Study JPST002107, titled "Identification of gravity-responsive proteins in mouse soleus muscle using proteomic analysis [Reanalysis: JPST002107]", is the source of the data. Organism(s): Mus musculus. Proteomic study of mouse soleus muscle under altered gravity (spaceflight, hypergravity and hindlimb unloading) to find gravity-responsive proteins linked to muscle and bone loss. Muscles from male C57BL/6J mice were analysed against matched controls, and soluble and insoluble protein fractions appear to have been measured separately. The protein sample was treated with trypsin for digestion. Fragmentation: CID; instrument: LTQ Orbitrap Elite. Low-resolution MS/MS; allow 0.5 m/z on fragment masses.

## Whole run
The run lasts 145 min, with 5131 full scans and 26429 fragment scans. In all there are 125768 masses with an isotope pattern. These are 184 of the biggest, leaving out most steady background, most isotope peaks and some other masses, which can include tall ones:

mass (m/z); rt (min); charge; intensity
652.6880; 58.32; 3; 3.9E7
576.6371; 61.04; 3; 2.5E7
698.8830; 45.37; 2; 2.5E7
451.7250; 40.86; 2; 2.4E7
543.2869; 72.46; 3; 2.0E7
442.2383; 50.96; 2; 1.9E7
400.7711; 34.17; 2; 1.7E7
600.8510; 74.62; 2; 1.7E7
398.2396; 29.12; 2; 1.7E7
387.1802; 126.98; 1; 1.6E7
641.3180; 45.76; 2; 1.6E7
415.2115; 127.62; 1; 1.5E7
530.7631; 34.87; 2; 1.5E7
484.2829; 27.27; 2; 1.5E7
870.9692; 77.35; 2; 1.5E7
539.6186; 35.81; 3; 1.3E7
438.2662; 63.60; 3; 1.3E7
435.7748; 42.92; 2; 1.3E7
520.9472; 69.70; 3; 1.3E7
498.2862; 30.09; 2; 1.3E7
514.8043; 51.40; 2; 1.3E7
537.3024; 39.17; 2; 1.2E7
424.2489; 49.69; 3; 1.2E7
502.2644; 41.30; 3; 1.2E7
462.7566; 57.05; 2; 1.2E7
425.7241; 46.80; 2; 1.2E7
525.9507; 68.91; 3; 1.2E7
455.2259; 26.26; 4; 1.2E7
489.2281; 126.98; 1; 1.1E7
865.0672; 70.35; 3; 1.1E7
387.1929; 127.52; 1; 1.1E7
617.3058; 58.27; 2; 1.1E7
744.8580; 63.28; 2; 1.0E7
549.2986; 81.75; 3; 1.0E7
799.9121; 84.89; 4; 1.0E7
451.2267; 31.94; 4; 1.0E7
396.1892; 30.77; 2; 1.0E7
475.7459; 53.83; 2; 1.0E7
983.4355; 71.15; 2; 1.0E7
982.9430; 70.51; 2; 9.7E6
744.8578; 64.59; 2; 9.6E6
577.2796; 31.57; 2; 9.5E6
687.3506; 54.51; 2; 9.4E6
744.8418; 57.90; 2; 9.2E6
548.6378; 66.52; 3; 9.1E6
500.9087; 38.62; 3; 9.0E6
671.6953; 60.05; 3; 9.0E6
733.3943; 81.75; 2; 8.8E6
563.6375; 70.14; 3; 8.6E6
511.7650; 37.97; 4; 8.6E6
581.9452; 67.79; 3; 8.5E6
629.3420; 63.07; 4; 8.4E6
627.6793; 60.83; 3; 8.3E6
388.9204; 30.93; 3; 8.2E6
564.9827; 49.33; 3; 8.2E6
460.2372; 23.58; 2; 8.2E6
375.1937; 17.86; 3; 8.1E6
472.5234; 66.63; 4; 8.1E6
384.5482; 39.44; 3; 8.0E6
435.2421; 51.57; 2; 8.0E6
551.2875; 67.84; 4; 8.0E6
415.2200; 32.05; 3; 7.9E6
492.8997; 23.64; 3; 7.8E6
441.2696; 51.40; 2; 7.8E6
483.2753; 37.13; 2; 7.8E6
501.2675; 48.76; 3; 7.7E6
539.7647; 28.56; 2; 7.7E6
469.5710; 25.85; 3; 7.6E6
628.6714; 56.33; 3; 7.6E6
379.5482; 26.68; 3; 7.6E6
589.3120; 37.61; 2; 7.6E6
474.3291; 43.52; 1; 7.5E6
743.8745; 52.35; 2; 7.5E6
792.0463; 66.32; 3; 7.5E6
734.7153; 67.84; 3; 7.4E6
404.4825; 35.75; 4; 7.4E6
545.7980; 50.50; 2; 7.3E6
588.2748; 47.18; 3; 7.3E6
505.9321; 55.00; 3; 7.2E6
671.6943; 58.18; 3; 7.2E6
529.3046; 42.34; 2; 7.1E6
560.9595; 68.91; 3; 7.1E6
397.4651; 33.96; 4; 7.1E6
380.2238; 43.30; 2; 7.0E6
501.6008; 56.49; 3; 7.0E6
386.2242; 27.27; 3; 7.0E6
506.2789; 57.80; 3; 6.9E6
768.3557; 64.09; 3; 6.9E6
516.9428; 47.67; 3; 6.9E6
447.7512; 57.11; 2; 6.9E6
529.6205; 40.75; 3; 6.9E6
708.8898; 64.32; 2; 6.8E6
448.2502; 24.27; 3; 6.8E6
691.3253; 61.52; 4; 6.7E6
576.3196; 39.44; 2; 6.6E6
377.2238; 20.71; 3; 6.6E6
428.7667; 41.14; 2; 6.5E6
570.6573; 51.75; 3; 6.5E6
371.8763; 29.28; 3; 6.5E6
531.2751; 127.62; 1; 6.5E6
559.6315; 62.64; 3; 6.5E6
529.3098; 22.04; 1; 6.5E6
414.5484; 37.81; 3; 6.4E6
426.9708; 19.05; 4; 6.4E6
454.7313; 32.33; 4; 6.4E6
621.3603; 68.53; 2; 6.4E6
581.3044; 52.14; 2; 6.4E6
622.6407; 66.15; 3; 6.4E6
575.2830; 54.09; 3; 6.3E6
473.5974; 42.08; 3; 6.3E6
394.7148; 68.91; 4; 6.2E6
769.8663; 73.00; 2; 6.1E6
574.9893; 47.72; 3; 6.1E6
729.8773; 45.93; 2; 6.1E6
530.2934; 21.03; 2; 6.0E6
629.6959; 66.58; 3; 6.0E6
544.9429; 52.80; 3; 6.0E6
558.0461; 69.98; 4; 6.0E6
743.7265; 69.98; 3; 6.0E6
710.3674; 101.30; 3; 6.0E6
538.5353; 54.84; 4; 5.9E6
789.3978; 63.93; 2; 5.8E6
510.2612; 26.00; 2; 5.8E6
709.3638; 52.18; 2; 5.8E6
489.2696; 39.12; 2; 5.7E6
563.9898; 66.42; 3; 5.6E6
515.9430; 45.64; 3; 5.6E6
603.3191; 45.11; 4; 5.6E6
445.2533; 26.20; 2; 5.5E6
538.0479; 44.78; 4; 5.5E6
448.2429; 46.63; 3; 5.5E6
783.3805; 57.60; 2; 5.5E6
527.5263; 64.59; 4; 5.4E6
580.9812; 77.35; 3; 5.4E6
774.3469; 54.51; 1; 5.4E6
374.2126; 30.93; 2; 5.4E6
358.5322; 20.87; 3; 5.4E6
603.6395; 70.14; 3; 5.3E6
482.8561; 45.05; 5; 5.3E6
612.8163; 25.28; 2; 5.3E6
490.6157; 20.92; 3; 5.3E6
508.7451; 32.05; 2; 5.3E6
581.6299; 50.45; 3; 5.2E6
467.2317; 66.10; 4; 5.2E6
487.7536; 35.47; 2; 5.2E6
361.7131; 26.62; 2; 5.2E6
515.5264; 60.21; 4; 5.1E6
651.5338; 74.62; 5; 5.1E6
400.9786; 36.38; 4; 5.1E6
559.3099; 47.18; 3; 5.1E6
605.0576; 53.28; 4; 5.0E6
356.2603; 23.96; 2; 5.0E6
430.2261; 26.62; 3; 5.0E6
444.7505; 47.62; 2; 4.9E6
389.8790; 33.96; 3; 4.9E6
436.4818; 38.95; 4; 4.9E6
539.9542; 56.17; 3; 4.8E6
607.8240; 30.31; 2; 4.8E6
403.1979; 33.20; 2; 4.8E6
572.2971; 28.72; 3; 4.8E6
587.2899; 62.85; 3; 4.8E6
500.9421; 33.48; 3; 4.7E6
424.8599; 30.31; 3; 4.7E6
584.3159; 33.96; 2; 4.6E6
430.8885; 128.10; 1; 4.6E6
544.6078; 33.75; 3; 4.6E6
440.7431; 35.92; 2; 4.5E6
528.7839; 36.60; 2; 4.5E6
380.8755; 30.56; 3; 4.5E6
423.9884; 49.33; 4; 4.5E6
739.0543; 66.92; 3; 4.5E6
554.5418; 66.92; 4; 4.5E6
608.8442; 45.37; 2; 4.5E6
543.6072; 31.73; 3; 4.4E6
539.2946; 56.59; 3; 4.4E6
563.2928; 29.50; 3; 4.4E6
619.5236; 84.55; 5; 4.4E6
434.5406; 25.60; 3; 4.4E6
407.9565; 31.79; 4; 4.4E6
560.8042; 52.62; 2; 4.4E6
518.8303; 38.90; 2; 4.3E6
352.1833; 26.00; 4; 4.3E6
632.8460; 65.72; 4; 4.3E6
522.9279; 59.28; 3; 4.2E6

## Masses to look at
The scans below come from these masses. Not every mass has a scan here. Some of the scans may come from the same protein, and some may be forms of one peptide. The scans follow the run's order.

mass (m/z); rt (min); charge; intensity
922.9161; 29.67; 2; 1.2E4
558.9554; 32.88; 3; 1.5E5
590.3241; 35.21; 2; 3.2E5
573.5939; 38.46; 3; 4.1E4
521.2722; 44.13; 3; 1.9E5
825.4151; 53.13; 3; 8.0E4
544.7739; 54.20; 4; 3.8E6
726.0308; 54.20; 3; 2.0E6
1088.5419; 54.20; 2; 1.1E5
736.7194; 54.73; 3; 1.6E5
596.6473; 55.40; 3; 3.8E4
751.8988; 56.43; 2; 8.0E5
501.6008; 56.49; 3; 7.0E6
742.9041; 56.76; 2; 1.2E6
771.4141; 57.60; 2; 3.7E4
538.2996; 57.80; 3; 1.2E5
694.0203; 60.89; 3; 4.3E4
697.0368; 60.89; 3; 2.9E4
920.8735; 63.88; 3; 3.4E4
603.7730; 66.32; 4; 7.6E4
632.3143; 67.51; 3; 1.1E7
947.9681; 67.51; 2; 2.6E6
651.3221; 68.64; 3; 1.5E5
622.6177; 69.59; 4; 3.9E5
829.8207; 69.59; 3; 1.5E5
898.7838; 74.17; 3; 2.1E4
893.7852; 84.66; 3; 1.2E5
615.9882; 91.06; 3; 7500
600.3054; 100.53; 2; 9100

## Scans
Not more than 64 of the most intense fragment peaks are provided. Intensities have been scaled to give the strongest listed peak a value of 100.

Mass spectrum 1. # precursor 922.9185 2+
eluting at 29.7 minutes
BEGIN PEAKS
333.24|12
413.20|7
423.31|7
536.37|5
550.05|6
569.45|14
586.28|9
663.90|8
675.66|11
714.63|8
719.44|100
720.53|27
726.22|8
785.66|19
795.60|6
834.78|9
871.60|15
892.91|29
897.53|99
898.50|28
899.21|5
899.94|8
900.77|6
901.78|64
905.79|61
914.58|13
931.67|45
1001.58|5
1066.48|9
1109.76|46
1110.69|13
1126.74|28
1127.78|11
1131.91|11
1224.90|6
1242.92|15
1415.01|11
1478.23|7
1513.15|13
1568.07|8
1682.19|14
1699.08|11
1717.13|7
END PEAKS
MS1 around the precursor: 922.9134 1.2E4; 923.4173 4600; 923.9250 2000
What it could be: {"[+43.0058]-QREEQAEPDGTEVADK": "likely, 75%"}
Protein: Myosin-2 (Myh2, G3UW82) (or a close relative), if the peptide is right
Fragment annotation: 719.44 (y7), 897.53 (b7-17), 1109.76 (b9-17), 931.67 (y9), 898.50 (b7-17 M+1), 1126.74 (b9), 720.53 (y7 M+1), 785.66 (b6), 1242.92 (y12-17), 569.45 (b4-17), 1110.69 (b9-17 M+1), 333.24 (y3), 1127.78 (b9 M+1), 1699.08 (b15), 1131.91 (y11), 586.28 (b4), 834.78 (y8), 714.63 (b5)

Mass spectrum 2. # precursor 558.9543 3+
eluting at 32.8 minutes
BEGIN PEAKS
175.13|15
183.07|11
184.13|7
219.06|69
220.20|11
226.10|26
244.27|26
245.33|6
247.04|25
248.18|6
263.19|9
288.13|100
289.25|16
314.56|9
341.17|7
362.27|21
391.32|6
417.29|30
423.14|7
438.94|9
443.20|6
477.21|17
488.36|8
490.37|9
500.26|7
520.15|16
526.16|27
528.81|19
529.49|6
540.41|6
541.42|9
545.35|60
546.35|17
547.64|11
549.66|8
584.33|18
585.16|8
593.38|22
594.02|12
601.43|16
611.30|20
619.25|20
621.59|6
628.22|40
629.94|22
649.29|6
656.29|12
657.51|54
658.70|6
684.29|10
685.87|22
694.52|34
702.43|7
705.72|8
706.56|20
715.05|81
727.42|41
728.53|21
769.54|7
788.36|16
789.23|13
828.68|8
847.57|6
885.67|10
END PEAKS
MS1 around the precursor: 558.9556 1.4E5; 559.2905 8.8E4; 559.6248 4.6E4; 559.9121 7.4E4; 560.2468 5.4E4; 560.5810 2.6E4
What it could be: none found

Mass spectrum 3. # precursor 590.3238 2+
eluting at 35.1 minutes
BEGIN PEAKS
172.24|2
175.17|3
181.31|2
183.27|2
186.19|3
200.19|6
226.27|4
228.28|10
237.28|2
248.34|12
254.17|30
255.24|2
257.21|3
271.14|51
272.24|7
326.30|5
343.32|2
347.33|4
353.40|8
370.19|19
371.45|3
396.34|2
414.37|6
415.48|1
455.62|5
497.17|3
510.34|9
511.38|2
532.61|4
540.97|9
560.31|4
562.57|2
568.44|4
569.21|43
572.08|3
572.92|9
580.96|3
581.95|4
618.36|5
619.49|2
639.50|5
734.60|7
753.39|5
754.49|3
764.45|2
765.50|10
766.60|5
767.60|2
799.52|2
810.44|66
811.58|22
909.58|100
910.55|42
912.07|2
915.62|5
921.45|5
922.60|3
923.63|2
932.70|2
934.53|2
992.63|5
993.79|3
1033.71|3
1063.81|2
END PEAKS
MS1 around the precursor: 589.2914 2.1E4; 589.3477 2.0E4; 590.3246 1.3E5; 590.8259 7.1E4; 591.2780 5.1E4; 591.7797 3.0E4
What it could be: {"VK[+43.0058]VGNEYVTK": "likely, 80%", "[+43.0058]-VKVGNEYVTK": "long shot, 5%"}
Same sequence; the site is what is uncertain.
Protein: Myosin-2 (Myh2, G3UW82) (or a close relative)
Fragment annotation, assuming the first: 909.58 (y8), 810.44 (y7), 271.14 (b2), 910.55 (y8 M+1), 254.17 (b2-17), 811.58 (y7 M+1), 370.19 (b3), 248.34 (y2), 510.34 (y4), 540.97 (y9^2), 353.40 (b3-17), 639.50 (y5), 753.39 (y6), 915.62 (b8-17), 347.33 (y3), 1033.71 (b9), 754.49 (y6 M+1), 511.38 (y4 M+1)

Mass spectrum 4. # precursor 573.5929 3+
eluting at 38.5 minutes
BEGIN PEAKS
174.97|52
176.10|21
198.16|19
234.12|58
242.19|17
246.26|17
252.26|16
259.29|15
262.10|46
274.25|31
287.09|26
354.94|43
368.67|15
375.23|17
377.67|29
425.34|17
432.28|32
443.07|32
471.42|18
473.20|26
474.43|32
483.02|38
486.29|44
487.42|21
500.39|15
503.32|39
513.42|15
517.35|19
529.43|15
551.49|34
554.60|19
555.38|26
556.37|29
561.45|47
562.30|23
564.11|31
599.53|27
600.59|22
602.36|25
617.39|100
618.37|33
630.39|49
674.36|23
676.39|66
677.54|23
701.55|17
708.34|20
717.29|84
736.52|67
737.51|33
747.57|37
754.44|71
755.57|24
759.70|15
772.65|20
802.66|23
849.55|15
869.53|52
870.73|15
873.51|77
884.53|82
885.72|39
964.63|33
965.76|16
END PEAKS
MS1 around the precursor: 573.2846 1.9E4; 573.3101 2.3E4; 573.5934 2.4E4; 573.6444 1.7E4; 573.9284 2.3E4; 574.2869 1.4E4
What it could be: {"[+57.0215]-TQSKPEDEADEWAR": "likely, 70%"}
Protein: LIM domain-binding protein 3 (Ldb3, Q9JKS4), if the peptide is right
Fragment annotation: 717.29 (y12^2), 676.39 (y5), 174.97 (y1), 561.45 (y4), 747.57 (y6), 432.28 (y3), 599.53 (b5), 287.09 (b2), 562.30 (y4 M+1), 677.54 (y5 M+1), 246.26 (y2), 259.29 (a2), 513.42 (b9-18^2)

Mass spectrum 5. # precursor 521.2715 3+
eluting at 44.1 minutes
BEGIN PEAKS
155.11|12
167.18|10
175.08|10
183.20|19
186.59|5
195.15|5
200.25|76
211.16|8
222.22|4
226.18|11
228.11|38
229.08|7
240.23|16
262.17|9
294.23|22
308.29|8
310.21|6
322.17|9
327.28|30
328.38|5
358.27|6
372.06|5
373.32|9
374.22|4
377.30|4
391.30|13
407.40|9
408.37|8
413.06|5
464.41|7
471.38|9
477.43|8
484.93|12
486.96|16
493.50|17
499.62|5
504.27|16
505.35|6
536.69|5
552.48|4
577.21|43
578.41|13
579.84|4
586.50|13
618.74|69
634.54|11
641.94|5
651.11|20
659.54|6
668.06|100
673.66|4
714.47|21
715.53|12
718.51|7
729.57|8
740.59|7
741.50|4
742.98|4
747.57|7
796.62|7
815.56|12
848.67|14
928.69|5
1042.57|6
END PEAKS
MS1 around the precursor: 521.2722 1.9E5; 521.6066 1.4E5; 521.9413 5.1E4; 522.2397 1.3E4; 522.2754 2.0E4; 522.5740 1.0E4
What it could be: {"NLVH[+57.0215]IITHGEEKD": "likely, 75%"}
Protein: Myosin regulatory light chain 2, ventricular/cardiac muscle isoform (Myl2, P51667), if the peptide is right
Fragment annotation: 668.06 (y11^2), 200.25 (a2), 618.74 (y10^2), 577.21 (y5), 228.11 (b2), 327.28 (b3), 714.47 (y6), 651.11 (b11^2), 493.50 (b8^2), 848.67 (b7), 586.50 (b10^2), 391.30 (y3), 815.56 (y7), 715.53 (y6 M+1), 634.54 (b5), 373.32 (y3-18), 262.17 (y2), 211.16 (b2-17), 729.57 (b6-18), 747.57 (b6), 1042.57 (b9), 641.94 (b11-18^2), 928.69 (y8)

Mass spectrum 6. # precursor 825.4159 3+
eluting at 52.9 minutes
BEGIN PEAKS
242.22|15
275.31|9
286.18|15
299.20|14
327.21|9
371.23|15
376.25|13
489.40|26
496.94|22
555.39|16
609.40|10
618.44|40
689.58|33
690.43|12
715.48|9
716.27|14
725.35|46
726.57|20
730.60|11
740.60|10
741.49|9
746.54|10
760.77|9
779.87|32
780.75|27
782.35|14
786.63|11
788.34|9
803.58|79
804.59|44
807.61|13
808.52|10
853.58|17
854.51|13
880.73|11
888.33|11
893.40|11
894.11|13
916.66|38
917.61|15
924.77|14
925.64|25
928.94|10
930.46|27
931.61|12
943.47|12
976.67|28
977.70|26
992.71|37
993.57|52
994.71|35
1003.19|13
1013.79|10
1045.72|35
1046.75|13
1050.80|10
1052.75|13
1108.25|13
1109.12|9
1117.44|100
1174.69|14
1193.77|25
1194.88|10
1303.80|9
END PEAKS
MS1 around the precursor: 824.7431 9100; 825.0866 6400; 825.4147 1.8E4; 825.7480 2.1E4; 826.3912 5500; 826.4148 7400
What it could be: unknown

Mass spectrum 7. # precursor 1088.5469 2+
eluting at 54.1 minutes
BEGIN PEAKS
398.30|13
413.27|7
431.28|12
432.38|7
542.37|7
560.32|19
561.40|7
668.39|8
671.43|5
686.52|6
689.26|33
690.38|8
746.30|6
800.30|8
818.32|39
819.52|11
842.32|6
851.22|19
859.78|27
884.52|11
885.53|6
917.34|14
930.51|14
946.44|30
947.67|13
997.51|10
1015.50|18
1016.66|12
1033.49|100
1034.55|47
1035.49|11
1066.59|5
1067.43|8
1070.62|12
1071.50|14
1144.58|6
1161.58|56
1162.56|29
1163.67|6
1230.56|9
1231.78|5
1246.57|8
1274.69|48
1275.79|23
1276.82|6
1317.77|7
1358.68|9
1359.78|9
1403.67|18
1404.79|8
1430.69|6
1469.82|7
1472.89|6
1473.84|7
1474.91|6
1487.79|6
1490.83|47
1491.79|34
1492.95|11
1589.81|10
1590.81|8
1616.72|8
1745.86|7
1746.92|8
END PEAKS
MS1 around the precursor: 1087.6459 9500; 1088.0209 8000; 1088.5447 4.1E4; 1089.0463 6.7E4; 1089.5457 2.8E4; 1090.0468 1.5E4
What it could be: {"TLEDQVSELKSKEEEQQR": "near certain, 99%"}
Protein: Myosin-2 (Myh2, G3UW82) (or a close relative)
Fragment annotation: 1033.49 (y8), 1161.58 (y9), 1274.69 (y10), 1490.83 (y12), 1034.55 (y8 M+1), 818.32 (y6), 1491.79 (y12 M+1), 689.26 (y5), 946.44 (y7), 1162.56 (y9 M+1), 859.78 (y14^2), 1275.79 (y10 M+1), 560.32 (y4), 1015.50 (b9), 1403.67 (y11), 1016.66 (b9 M+1), 431.28 (y3), 884.52 (b8-18), 819.52 (y6 M+1), 1589.81 (y13), 997.51 (b9-18), 1230.56 (b11), 1359.78 (b12 M+1), 1358.68 (b12), 1404.79 (y11 M+1), 1746.92 (b15 M+1), 1616.72 (b14), 1590.81 (y13 M+1), 800.30 (y6-18), 690.38 (y5 M+1), 668.39 (b6-18), 561.40 (y4 M+1), 542.37 (y4-18), 1745.86 (b15), 1469.82 (b13-18), 1473.84 (y12-17), 413.27 (y3-18), 885.53 (b8-18 M+1), 1474.91 (y12-17 M+1), 686.52 (b6), 1487.79 (b13), 1144.58 (y9-17)

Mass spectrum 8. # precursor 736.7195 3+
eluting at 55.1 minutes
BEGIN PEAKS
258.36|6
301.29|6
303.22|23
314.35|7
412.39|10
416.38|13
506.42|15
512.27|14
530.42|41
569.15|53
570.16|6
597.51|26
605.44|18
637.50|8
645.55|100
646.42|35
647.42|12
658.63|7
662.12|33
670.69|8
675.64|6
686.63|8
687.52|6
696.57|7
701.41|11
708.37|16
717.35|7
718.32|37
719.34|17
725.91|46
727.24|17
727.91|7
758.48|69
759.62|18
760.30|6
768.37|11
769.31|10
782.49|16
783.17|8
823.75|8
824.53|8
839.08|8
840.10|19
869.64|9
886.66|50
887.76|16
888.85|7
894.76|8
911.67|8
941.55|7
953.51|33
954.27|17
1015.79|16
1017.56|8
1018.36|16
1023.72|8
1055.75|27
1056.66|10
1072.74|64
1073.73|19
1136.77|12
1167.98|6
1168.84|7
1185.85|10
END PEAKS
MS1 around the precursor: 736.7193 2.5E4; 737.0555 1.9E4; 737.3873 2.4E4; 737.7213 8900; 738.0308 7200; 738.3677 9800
What it could be: {"[+57.0215]-KKHADSVAELGEQIDNLQR": "toss-up, 55%", "KK[+57.0215]HADSVAELGEQIDNLQR": "long shot, 5%", "K[+57.0215]KHADSVAELGEQIDNLQR": "long shot, 5%"}
Same sequence; the site is what is uncertain.
Protein: Myosin-2 (Myh2, G3UW82) (or a close relative), if the peptide is right
Fragment annotation, assuming the first: 645.55 (y5), 758.48 (y6), 1072.74 (y9), 569.15 (b10^2), 886.66 (y7), 725.91 (b13^2), 530.42 (y4), 646.42 (y5 M+1), 662.12 (b12^2), 953.51 (b17^2), 597.51 (b11^2), 303.22 (y2), 1073.73 (y9 M+1), 840.10 (b15^2), 759.62 (y6 M+1), 1015.79 (y8), 782.49 (b14^2), 887.76 (y7 M+1), 512.27 (b9^2 or y4-18), 416.38 (y3), 1136.77 (b10), 412.39 (b7^2), 1185.85 (y10), 869.64 (y7-17), 1017.56 (b18^2), 637.50 (b5), 894.76 (b8), 1023.72 (b9), 823.75 (b7), 1168.84 (y10-17), 314.35 (b2), 696.57 (a6)

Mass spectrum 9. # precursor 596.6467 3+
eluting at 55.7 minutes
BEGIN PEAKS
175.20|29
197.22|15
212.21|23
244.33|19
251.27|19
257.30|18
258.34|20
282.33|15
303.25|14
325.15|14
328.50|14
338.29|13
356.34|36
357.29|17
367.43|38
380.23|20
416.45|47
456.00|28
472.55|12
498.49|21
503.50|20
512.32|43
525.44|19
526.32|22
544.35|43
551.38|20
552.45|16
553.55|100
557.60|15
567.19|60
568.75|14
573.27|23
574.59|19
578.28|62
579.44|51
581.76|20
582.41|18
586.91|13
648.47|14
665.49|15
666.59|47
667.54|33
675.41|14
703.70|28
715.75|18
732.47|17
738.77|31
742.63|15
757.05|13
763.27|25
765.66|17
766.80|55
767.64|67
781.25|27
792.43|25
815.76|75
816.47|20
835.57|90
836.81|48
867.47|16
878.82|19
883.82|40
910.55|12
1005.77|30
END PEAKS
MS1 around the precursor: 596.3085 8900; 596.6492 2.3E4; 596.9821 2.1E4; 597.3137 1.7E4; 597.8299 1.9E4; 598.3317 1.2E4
What it could be: no reliable match

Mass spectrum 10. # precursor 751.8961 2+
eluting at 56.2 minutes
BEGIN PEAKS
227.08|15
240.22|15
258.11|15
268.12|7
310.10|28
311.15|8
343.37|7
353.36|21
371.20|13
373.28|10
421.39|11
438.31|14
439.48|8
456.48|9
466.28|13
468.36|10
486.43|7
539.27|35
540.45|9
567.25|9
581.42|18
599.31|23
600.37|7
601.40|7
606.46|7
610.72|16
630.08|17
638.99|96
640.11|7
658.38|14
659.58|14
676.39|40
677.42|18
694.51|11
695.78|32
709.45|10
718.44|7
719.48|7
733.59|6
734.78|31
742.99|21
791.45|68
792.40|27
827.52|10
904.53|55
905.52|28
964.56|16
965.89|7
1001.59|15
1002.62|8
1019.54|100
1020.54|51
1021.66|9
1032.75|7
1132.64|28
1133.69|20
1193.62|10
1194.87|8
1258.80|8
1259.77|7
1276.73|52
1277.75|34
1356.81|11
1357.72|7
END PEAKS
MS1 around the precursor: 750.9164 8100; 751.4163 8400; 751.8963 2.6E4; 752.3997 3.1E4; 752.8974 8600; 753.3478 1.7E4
What it could be: {"LLGSIDIDHTQYK": "near certain, 99%"}
Protein: Myosin-2 (Myh2, G3UW82) (or a close relative)
Fragment annotation: 1019.54 (y8), 638.99 (y11^2), 791.45 (y6), 904.53 (y7), 1276.73 (y11), 1020.54 (y8 M+1), 676.39 (y5), 539.27 (y4), 1277.75 (y11 M+1), 695.78 (y12^2), 905.52 (y7 M+1), 310.10 (y2), 1132.64 (y9), 792.40 (y6 M+1), 599.31 (b6), 742.99 (precursor-18^2), 353.36 (b4-18), 1133.69 (y9 M+1), 677.42 (y5 M+1), 581.42 (b6-18), 964.56 (b9), 227.08 (b2), 1001.59 (y8-18), 438.31 (y3), 658.38 (y5-18), 466.28 (b5-18), 371.20 (b4), 1356.81 (b12), 694.51 (b7-18), 1193.62 (b11), 827.52 (b8), 540.45 (y4 M+1), 1002.62 (y8-18 M+1), 343.37 (a4), 601.40 (y10-18^2), 600.37 (b6 M+1), 1357.72 (b12 M+1)

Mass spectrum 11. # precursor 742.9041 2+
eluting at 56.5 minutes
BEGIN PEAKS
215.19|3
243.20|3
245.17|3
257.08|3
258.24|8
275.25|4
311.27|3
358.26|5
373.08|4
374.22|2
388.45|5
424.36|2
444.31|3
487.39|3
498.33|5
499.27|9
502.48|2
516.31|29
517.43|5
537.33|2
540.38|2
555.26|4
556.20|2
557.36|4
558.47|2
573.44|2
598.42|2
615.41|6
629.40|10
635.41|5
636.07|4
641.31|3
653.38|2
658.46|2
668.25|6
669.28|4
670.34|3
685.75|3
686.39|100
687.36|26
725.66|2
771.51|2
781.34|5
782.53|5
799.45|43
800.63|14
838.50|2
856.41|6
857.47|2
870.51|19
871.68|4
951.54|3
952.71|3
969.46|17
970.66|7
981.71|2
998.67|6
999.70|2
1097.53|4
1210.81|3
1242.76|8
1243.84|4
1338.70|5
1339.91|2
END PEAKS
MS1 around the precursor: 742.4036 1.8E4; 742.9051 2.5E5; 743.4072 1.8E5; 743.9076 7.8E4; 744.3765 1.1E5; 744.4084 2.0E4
What it could be: {"IEDEQAIGIQLQK": "near certain, 99%"}
Protein: Myosin-2 (Myh2, G3UW82)
Fragment annotation: 686.39 (y6), 799.45 (y7), 516.31 (y4), 687.36 (y6 M+1), 870.51 (y8), 969.46 (b9), 800.63 (y7 M+1), 629.40 (y5), 499.27 (y4-17), 1242.76 (y11), 258.24 (y2-17), 970.66 (b9 M+1), 615.41 (b5), 668.25 (b6-18), 998.67 (y9), 856.41 (b8), 517.43 (y4 M+1), 358.26 (b3), 388.45 (y3), 781.34 (b7-18), 1338.70 (b12), 498.33 (y4-18), 871.68 (y8 M+1), 1097.53 (b10), 1243.84 (y11 M+1), 275.25 (y2), 243.20 (b2), 257.08 (y2-18), 487.39 (b4), 215.19 (a2), 1210.81 (b11), 951.54 (b9-18), 981.71 (y9-17), 598.42 (b5-17), 857.47 (b8 M+1), 999.70 (y9 M+1), 838.50 (b8-18)

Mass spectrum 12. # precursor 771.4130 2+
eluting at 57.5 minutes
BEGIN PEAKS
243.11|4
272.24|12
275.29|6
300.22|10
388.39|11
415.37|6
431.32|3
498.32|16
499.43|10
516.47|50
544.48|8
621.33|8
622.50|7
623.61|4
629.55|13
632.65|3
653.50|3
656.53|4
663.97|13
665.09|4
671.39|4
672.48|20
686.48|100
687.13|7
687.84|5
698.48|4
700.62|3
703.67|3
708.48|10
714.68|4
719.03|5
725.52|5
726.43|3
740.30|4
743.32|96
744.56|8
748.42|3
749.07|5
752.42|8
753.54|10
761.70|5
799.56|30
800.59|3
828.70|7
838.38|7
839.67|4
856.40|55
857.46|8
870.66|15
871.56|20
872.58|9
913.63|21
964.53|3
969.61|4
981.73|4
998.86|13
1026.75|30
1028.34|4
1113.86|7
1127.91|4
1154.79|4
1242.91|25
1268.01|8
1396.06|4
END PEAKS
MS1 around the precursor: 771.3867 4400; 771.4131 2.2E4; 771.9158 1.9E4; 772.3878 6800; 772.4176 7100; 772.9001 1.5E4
What it could be: {"[-17.0265]-QEM[+15.9949]ANILAQKQLR": "likely, 65%"}
Protein: Engulfment and cell motility protein 1 (Elmo1, Q8BPU7), if the peptide is right
Fragment annotation: 686.48 (b6), 743.32 (y6), 856.40 (y7), 799.56 (b7), 672.48 (y5), 870.66 (b8), 998.86 (b9), 388.39 (b3), 857.46 (y7 M+1), 544.48 (y4), 981.73 (b9-17), 1154.79 (y10), 839.67 (y7-17), 800.59 (b7 M+1), 431.32 (a4)

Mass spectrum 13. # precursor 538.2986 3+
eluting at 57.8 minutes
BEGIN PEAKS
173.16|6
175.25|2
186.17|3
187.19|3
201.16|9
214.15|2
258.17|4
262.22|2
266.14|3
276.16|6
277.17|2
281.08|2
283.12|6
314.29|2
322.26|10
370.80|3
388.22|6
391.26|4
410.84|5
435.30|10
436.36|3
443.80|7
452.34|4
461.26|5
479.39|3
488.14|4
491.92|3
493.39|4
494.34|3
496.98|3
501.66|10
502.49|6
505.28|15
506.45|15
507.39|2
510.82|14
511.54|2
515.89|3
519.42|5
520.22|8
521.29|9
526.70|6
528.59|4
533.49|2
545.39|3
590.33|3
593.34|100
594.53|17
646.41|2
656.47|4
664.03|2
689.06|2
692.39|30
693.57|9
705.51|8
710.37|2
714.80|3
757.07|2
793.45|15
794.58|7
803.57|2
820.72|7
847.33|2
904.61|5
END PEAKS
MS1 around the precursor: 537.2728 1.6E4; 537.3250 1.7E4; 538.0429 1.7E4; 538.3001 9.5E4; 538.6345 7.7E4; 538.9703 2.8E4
What it could be: {"[+57.0215]-KKGSSFQTVSALFR": "likely, 70%", "K[+57.0215]KGSSFQTVSALFR": "long shot, 15%"}
Same sequence; the site is what is uncertain.
Protein: Myosin-2 (Myh2, G3UW82) (or a close relative)
Fragment annotation, assuming the first: 593.34 (y5), 692.39 (y6 or b6), 594.53 (y5 M+1), 793.45 (y7), 510.82 (b9^2), 435.30 (y3), 322.26 (y2), 705.51 (y13-18^2), 794.58 (y7 M+1), 410.84 (b7^2), 186.17 (b1), 436.36 (y3 M+1), 646.41 (b12^2), 314.29 (b2)

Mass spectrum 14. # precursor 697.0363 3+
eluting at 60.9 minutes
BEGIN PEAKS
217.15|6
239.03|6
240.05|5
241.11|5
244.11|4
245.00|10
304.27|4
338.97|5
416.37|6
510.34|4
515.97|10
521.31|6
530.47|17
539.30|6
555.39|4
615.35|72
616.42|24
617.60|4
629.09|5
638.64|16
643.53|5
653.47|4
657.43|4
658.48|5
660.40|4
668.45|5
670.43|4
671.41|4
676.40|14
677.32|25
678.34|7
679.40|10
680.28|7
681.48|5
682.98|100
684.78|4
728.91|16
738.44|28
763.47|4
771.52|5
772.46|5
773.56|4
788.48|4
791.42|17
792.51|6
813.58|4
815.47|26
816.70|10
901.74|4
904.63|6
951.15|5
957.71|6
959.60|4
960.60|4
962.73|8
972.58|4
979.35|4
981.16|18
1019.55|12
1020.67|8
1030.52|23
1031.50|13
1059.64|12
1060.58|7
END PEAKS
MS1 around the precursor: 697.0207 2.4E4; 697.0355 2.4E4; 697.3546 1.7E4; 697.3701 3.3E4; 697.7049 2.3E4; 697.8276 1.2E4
What it could be: {"K[+43.0058]ASEKLLGSIDIDHTQYK": "toss-up, 40%", "KASEK[+43.0058]LLGSIDIDHTQYK": "long shot, 25%", "[+43.0058]-KASEKLLGSIDIDHTQYK": "long shot, 15%"}
Same sequence; the site is what is uncertain.
Protein: Myosin-2 (Myh2, G3UW82) (or a close relative), if the peptide is right
Fragment annotation, assuming the first: 791.42 (y6), 638.64 (y11^2), 676.40 (y5), 1019.55 (y8), 1020.67 (y8 M+1), 521.31 (y4-18), 539.30 (y4), 904.63 (y7), 957.71 (b9), 792.51 (y6 M+1), 813.58 (b7), 959.60 (y17^2)

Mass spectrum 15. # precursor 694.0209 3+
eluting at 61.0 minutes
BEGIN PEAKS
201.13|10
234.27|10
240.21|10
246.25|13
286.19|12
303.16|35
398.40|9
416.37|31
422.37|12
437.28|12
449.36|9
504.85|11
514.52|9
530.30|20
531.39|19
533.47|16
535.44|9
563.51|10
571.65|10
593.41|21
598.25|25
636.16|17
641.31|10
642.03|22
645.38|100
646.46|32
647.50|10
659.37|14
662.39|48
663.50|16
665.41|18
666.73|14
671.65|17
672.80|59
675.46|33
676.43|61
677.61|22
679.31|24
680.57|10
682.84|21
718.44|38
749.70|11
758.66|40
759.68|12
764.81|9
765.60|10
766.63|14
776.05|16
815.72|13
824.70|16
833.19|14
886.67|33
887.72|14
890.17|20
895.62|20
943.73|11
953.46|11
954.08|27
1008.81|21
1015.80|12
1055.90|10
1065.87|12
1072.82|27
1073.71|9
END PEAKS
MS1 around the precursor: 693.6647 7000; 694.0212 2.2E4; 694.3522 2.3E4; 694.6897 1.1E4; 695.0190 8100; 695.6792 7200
What it could be: {"[+57.0215]-KHADSVAELGEQIDNLQR": "toss-up, 40%", "K[+57.0215]HADSVAELGEQIDNLQR": "long shot, 10%", "KH[+57.0215]ADSVAELGEQIDNLQR": "long shot, 10%"}
Same sequence; the site is what is uncertain.
Protein: Myosin-2 (Myh2, G3UW82) (or a close relative), if the peptide is right
Fragment annotation, assuming the first: 645.38 (y5), 758.66 (y6), 718.44 (b13^2), 303.16 (y2), 886.67 (y7), 646.46 (y5 M+1), 416.37 (y3), 1072.82 (y9), 598.25 (b11^2), 1008.81 (b9), 593.41 (y10^2), 895.62 (b8), 530.30 (y4), 533.47 (b10^2), 776.05 (b14^2), 887.72 (y7 M+1), 766.63 (b7), 833.19 (b15^2), 1065.87 (b10), 1015.80 (y8), 759.68 (y6 M+1), 504.85 (b9^2), 1073.71 (y9 M+1), 398.40 (y3-18)

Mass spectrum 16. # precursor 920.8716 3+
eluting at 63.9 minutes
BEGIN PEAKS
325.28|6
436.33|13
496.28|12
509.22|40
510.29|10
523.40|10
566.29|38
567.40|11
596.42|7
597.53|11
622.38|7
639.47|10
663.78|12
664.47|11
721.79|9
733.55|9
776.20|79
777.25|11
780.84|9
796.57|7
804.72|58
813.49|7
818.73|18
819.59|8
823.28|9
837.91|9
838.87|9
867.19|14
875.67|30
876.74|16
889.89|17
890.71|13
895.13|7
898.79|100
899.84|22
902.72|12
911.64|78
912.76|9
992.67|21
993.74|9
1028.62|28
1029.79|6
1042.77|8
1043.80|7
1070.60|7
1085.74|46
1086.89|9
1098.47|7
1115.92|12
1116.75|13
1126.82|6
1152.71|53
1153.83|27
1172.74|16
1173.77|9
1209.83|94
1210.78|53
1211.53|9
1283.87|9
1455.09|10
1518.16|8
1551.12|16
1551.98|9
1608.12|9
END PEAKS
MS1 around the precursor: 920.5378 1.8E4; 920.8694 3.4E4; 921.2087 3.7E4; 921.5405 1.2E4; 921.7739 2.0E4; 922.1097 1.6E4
What it could be: {"SK[+58.0055]RPIPISTTAPPIQSPLPVIPHQK": "long shot, 30%"}
Protein: LIM domain-binding protein 3 (Ldb3, Q9JKS4), if the peptide is right
Fragment annotation: 776.20 (y14^2), 509.22 (y4), 1028.62 (y9), 818.73 (y7), 1551.12 (y14), 867.19 (b16^2), 1115.92 (y10), 510.29 (y4 M+1), 1551.98 (y14 M+1), 819.59 (y7 M+1), 1070.60 (b20^2), 1029.79 (y9 M+1), 1126.82 (b21^2)

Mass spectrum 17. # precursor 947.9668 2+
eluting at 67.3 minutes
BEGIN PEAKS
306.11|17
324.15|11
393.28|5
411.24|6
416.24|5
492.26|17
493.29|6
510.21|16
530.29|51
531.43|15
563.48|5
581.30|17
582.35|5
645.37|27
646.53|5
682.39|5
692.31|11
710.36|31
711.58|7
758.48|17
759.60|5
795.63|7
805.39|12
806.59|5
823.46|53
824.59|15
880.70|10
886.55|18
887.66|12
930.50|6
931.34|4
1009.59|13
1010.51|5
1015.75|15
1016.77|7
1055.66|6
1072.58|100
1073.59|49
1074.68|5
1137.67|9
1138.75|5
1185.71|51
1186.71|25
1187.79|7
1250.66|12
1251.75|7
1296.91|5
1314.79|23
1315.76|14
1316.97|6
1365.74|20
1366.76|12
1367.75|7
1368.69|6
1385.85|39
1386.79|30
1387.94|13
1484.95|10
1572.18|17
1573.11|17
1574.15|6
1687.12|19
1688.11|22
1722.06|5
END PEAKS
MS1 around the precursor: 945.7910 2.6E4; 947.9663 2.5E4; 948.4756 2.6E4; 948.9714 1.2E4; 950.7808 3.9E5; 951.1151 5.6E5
What it could be: {"HADSVAELGEQIDNLQR": "near certain, 99%"}
Protein: Myosin-2 (Myh2, G3UW82) (or a close relative)
Fragment annotation: 1072.58 (y9), 823.46 (b8), 1185.71 (y10), 530.29 (y4), 1073.59 (y9 M+1), 1385.85 (y12), 710.36 (b7), 1386.79 (y12 M+1), 645.37 (y5), 1186.71 (y10 M+1), 1314.79 (y11), 1365.74 (b13), 886.55 (y7), 492.26 (b5-18), 306.11 (b3-18), 758.48 (y6), 581.30 (b6), 510.21 (b5), 824.59 (b8 M+1), 531.43 (y4 M+1), 1015.75 (y8), 1315.76 (y11 M+1), 1009.59 (b10), 805.39 (b8-18), 887.66 (y7 M+1), 1250.66 (b12), 1366.76 (b13 M+1), 692.31 (b7-18), 324.15 (b3), 1484.95 (y13), 1137.67 (b11), 1016.77 (y8 M+1), 1251.75 (b12 M+1), 1055.66 (y9-17), 411.24 (b4), 682.39 (a7), 393.28 (b4-18), 759.60 (y6 M+1), 806.59 (b8-18 M+1), 1010.51 (b10 M+1), 646.53 (y5 M+1), 582.35 (b6 M+1), 416.24 (y3), 1138.75 (b11 M+1)

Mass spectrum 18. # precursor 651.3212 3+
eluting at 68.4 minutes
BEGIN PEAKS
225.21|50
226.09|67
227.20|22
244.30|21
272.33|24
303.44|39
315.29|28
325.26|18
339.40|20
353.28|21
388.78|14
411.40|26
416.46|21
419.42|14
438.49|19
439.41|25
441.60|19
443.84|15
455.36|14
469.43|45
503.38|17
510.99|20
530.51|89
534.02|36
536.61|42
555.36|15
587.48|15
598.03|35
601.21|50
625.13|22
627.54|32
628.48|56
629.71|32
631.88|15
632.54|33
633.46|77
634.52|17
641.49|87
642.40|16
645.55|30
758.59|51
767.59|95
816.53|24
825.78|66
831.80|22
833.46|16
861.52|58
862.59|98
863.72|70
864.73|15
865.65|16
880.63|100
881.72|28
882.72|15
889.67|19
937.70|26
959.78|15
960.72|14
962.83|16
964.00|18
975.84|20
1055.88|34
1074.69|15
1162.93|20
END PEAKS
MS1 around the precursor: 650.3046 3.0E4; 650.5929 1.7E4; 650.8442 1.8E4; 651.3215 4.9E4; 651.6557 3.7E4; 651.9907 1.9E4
Compared with scan 17, this peptide measures about 57.02 Da heavier. The peaks in common include that scan's y3, y4, y5 and y6. Shifted by that mass: that scan's b7 to 767.59, b8 to 880.63.
What it could be: {"[+57.0215]-HADSVAELGEQIDNLQR": "likely, 65%", "H[+57.0215]ADSVAELGEQIDNLQR": "long shot, 5%"}
Same sequence; the site is what is uncertain.
Protein: Myosin-2 (Myh2, G3UW82) (or a close relative), if the peptide is right
Fragment annotation, assuming the first: 880.63 (b8), 767.59 (b7), 530.51 (y4), 825.78 (b15^2), 758.59 (y6), 469.43 (b9^2), 303.44 (y2), 534.02 (b10^2), 598.03 (b11^2), 645.55 (y5), 881.72 (b8 M+1), 937.70 (b9), 816.53 (b15-18^2), 416.46 (y3), 353.28 (a3), 889.67 (b16^2)

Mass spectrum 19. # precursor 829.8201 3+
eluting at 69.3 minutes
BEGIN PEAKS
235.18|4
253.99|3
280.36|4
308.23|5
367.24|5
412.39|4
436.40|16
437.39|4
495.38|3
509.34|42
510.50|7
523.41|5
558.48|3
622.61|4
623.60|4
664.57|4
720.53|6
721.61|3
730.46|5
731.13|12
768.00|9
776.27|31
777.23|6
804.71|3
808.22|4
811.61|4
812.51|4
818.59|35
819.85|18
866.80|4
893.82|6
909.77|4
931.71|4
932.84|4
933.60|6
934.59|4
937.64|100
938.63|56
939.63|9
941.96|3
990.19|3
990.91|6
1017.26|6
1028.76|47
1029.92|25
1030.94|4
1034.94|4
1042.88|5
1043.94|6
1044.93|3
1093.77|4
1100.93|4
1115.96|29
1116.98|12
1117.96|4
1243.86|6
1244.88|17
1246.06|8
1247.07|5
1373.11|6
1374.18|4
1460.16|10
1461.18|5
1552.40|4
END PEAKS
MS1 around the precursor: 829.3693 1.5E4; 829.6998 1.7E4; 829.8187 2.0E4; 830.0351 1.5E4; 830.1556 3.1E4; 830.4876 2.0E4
What it could be: {"RPIPISTTAPPIQSPLPVIPHQK": "near certain, 99%"}
Protein: LIM domain-binding protein 3 (Ldb3, Q9JKS4)
Fragment annotation: 937.64 (b9), 938.63 (b9 M+1), 1028.76 (y9), 509.34 (y4), 818.59 (y7), 776.27 (y14^2), 1115.96 (y10), 1029.92 (y9 M+1), 1244.88 (b12), 436.40 (a4), 1116.98 (y10 M+1), 1246.06 (b12 M+1), 510.50 (y4 M+1), 1243.86 (y11), 933.60 (b18^2), 730.46 (b14^2), 367.24 (b3), 811.61 (y15^2), 412.39 (y3), 664.57 (b6), 931.71 (y8), 990.19 (b19^2)

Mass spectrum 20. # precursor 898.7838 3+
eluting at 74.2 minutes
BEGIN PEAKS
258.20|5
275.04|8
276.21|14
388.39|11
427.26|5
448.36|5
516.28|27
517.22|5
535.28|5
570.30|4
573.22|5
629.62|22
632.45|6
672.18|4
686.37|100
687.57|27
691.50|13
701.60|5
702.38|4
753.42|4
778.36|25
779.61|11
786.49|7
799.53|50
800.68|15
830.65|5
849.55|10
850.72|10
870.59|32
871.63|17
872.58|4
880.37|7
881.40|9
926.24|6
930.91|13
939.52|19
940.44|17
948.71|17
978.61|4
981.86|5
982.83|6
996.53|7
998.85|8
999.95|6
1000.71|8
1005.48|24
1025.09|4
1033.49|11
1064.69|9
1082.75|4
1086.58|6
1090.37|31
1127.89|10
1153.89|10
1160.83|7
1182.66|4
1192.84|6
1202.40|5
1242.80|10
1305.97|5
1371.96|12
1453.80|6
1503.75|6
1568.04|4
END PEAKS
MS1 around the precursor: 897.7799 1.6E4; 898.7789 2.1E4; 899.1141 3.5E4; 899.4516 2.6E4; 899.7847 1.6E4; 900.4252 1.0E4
Compared with scan 11, the neutral mass is about 1209.54 Da heavier. The peaks in common include that scan's y3, y4, y5, y7, y8, y9 and y11.
What it could be: {"EFEM[+15.9949]SNLQSKIEDEQAIGIQLQK": "near certain, 99%"}
Protein: Myosin-2 (Myh2, G3UW82)
Fragment annotation: 686.37 (y6 or y12^2), 799.53 (y7), 870.59 (y8), 1090.37 (b19^2), 516.28 (y4), 629.62 (y5), 939.52 (b16-18^2), 948.71 (b16^2), 871.63 (y8 M+1), 800.68 (y7 M+1), 1371.96 (y12), 388.39 (y3), 1033.49 (b18^2), 1153.89 (b20^2), 1242.80 (y11), 1127.89 (y10), 998.85 (y9), 999.95 (y9 M+1), 535.28 (b4-18), 517.22 (y4 M+1), 258.20 (y2-17), 978.61 (b8-17), 1182.66 (a10)

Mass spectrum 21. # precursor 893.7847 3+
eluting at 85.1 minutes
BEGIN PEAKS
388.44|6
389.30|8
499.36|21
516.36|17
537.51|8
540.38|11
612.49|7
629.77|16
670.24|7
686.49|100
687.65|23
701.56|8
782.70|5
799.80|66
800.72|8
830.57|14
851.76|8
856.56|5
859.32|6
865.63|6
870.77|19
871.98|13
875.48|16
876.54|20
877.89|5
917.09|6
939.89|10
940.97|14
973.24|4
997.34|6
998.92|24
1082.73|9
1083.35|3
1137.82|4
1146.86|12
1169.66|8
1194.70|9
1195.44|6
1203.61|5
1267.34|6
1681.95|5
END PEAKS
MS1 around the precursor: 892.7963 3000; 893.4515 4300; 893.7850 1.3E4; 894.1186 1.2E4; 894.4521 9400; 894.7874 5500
What it could be: {"EFEMSN[+0.9840]LQSKIEDEQAIGIQLQK": "long shot, 35%", "EFEMSNLQ[+0.9840]SKIEDEQAIGIQLQK": "long shot, 25%", "EFEMSNLQSKIEDEQAIGIQLQK with an M+1 precursor": "long shot, 15%", "EFEMSNLQSKIEDEQ[+0.9840]AIGIQLQK": "long shot, 10%"}
Protein: Myosin-2 (Myh2, G3UW82)
Fragment annotation, assuming the first: 799.80 (y7), 998.92 (y9), 870.77 (y8), 516.36 (y4), 629.77 (y5), 940.97 (b16^2), 1146.86 (b20^2), 1082.73 (b19^2), 537.51 (b4), 800.72 (y7 M+1), 612.49 (y5-17), 782.70 (y7-17), 1681.95 (b14)

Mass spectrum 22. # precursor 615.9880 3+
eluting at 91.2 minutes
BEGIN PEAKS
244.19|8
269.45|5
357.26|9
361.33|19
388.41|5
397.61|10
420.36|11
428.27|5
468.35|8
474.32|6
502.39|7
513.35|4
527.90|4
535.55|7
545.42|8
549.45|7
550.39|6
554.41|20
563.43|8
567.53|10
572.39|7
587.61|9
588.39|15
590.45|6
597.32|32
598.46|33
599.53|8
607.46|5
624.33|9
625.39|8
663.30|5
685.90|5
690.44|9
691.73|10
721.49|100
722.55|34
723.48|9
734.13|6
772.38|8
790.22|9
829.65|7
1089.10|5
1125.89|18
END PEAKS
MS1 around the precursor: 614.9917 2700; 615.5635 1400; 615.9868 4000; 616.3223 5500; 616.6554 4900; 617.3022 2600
What it could be: {"GKTLSSFFGSLPGFSSAR": "very likely, 90%"}
Protein: Perilipin-4 (Plin4, O88492)
Fragment annotation: 721.49 (y7 or b7), 597.32 (y17^3), 554.41 (b11-18^2 or y11-18^2), 361.33 (b7^2 or y7^2), 1125.89 (y11 or b11), 420.36 (y4), 567.53 (y5), 624.33 (y6), 244.19 (b5^2), 549.45 (y5-18), 607.46 (y6-17)

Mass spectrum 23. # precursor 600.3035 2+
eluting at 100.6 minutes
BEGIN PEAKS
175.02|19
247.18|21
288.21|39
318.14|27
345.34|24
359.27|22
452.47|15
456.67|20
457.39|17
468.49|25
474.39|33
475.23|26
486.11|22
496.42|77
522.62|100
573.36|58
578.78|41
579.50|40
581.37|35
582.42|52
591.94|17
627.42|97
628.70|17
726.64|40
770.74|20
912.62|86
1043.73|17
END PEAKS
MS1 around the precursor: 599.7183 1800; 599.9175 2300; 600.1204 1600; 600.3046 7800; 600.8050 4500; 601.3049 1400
What it could be: {"[+43.0058]-IMGEVMHALR": "very likely, 90%"}
Protein: LIM domain-binding protein 3 (Ldb3, Q9JKS4)
Fragment annotation: 522.62 (y9^2), 627.42 (y5), 912.62 (y8), 496.42 (y4), 573.36 (b5), 726.64 (y6), 288.21 (b2 or y2), 474.39 (b4), 345.34 (b3), 359.27 (y3), 175.02 (y1), 1043.73 (y9)

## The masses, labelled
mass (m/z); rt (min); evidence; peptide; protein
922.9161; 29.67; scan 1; [+43.0058]-QREEQAEPDGTEVADK (uncertain); Myh2 (or a close relative), if the peptide is right
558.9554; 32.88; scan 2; unlabelled; -
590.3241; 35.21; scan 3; VK[+43.0058]VGNEYVTK (site uncertain); Myh2 (or a close relative)
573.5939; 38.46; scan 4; [+57.0215]-TQSKPEDEADEWAR (uncertain); Ldb3, if the peptide is right
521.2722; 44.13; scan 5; NLVH[+57.0215]IITHGEEKD (uncertain); Myl2, if the peptide is right
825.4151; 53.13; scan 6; unlabelled; -
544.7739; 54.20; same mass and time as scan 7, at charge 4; TLEDQVSELKSKEEEQQR; Myh2 (or a close relative)
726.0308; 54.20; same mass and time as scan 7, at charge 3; TLEDQVSELKSKEEEQQR; Myh2 (or a close relative)
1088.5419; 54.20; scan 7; TLEDQVSELKSKEEEQQR; Myh2 (or a close relative)
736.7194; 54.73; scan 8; [+57.0215]-KKHADSVAELGEQIDNLQR (uncertain); Myh2 (or a close relative), if the peptide is right
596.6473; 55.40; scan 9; unlabelled; -
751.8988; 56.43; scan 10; LLGSIDIDHTQYK; Myh2 (or a close relative)
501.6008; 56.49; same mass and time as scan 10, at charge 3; LLGSIDIDHTQYK; Myh2 (or a close relative)
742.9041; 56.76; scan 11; IEDEQAIGIQLQK; Myh2
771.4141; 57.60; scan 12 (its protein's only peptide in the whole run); [-17.0265]-QEM[+15.9949]ANILAQKQLR (uncertain); Elmo1, if the peptide is right (rests on one peptide)
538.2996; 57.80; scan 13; [+57.0215]-KKGSSFQTVSALFR (site uncertain); Myh2 (or a close relative)
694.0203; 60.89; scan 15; [+57.0215]-KHADSVAELGEQIDNLQR (only a guess); Myh2 (or a close relative), if the peptide is right
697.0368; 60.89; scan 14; K[+43.0058]ASEKLLGSIDIDHTQYK (only a guess); Myh2 (or a close relative), if the peptide is right
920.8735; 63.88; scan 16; SK[+58.0055]RPIPISTTAPPIQSPLPVIPHQK (only a guess); Ldb3, if the peptide is right
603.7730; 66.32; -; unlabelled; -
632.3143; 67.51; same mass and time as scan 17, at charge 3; HADSVAELGEQIDNLQR; Myh2 (or a close relative)
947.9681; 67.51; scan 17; HADSVAELGEQIDNLQR; Myh2 (or a close relative)
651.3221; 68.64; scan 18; [+57.0215]-HADSVAELGEQIDNLQR (uncertain); Myh2 (or a close relative), if the peptide is right
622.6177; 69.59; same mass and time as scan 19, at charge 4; RPIPISTTAPPIQSPLPVIPHQK; Ldb3
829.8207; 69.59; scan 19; RPIPISTTAPPIQSPLPVIPHQK; Ldb3
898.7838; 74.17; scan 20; EFEM[+15.9949]SNLQSKIEDEQAIGIQLQK; Myh2
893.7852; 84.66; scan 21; EFEMSN[+0.9840]LQSKIEDEQAIGIQLQK (modification uncertain); Myh2
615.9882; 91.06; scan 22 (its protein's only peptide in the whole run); GKTLSSFFGSLPGFSSAR; Plin4 (rests on one peptide)
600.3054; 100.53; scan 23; [+43.0058]-IMGEVMHALR; Ldb3

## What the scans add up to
- Scans 3, 7, 10, 11, 13, 17, 20 and 21: 7 peptides of Myosin-2 (Myh2, G3UW82). These scans cover residues 407-416, 646-659, 752-764, 1091-1113, 1203-1219 and 1258-1275 of its 1942 residues. 5 of the peptides could also come from a close relative. Scans 1, 8, 14, 15 and 18 may belong here too.
- Scans 19 and 23: 2 peptides of LIM domain-binding protein 3 (Ldb3, Q9JKS4). These scans cover residues 85-107 and 613-622 of its 723 residues. Scans 4 and 16 may belong here too.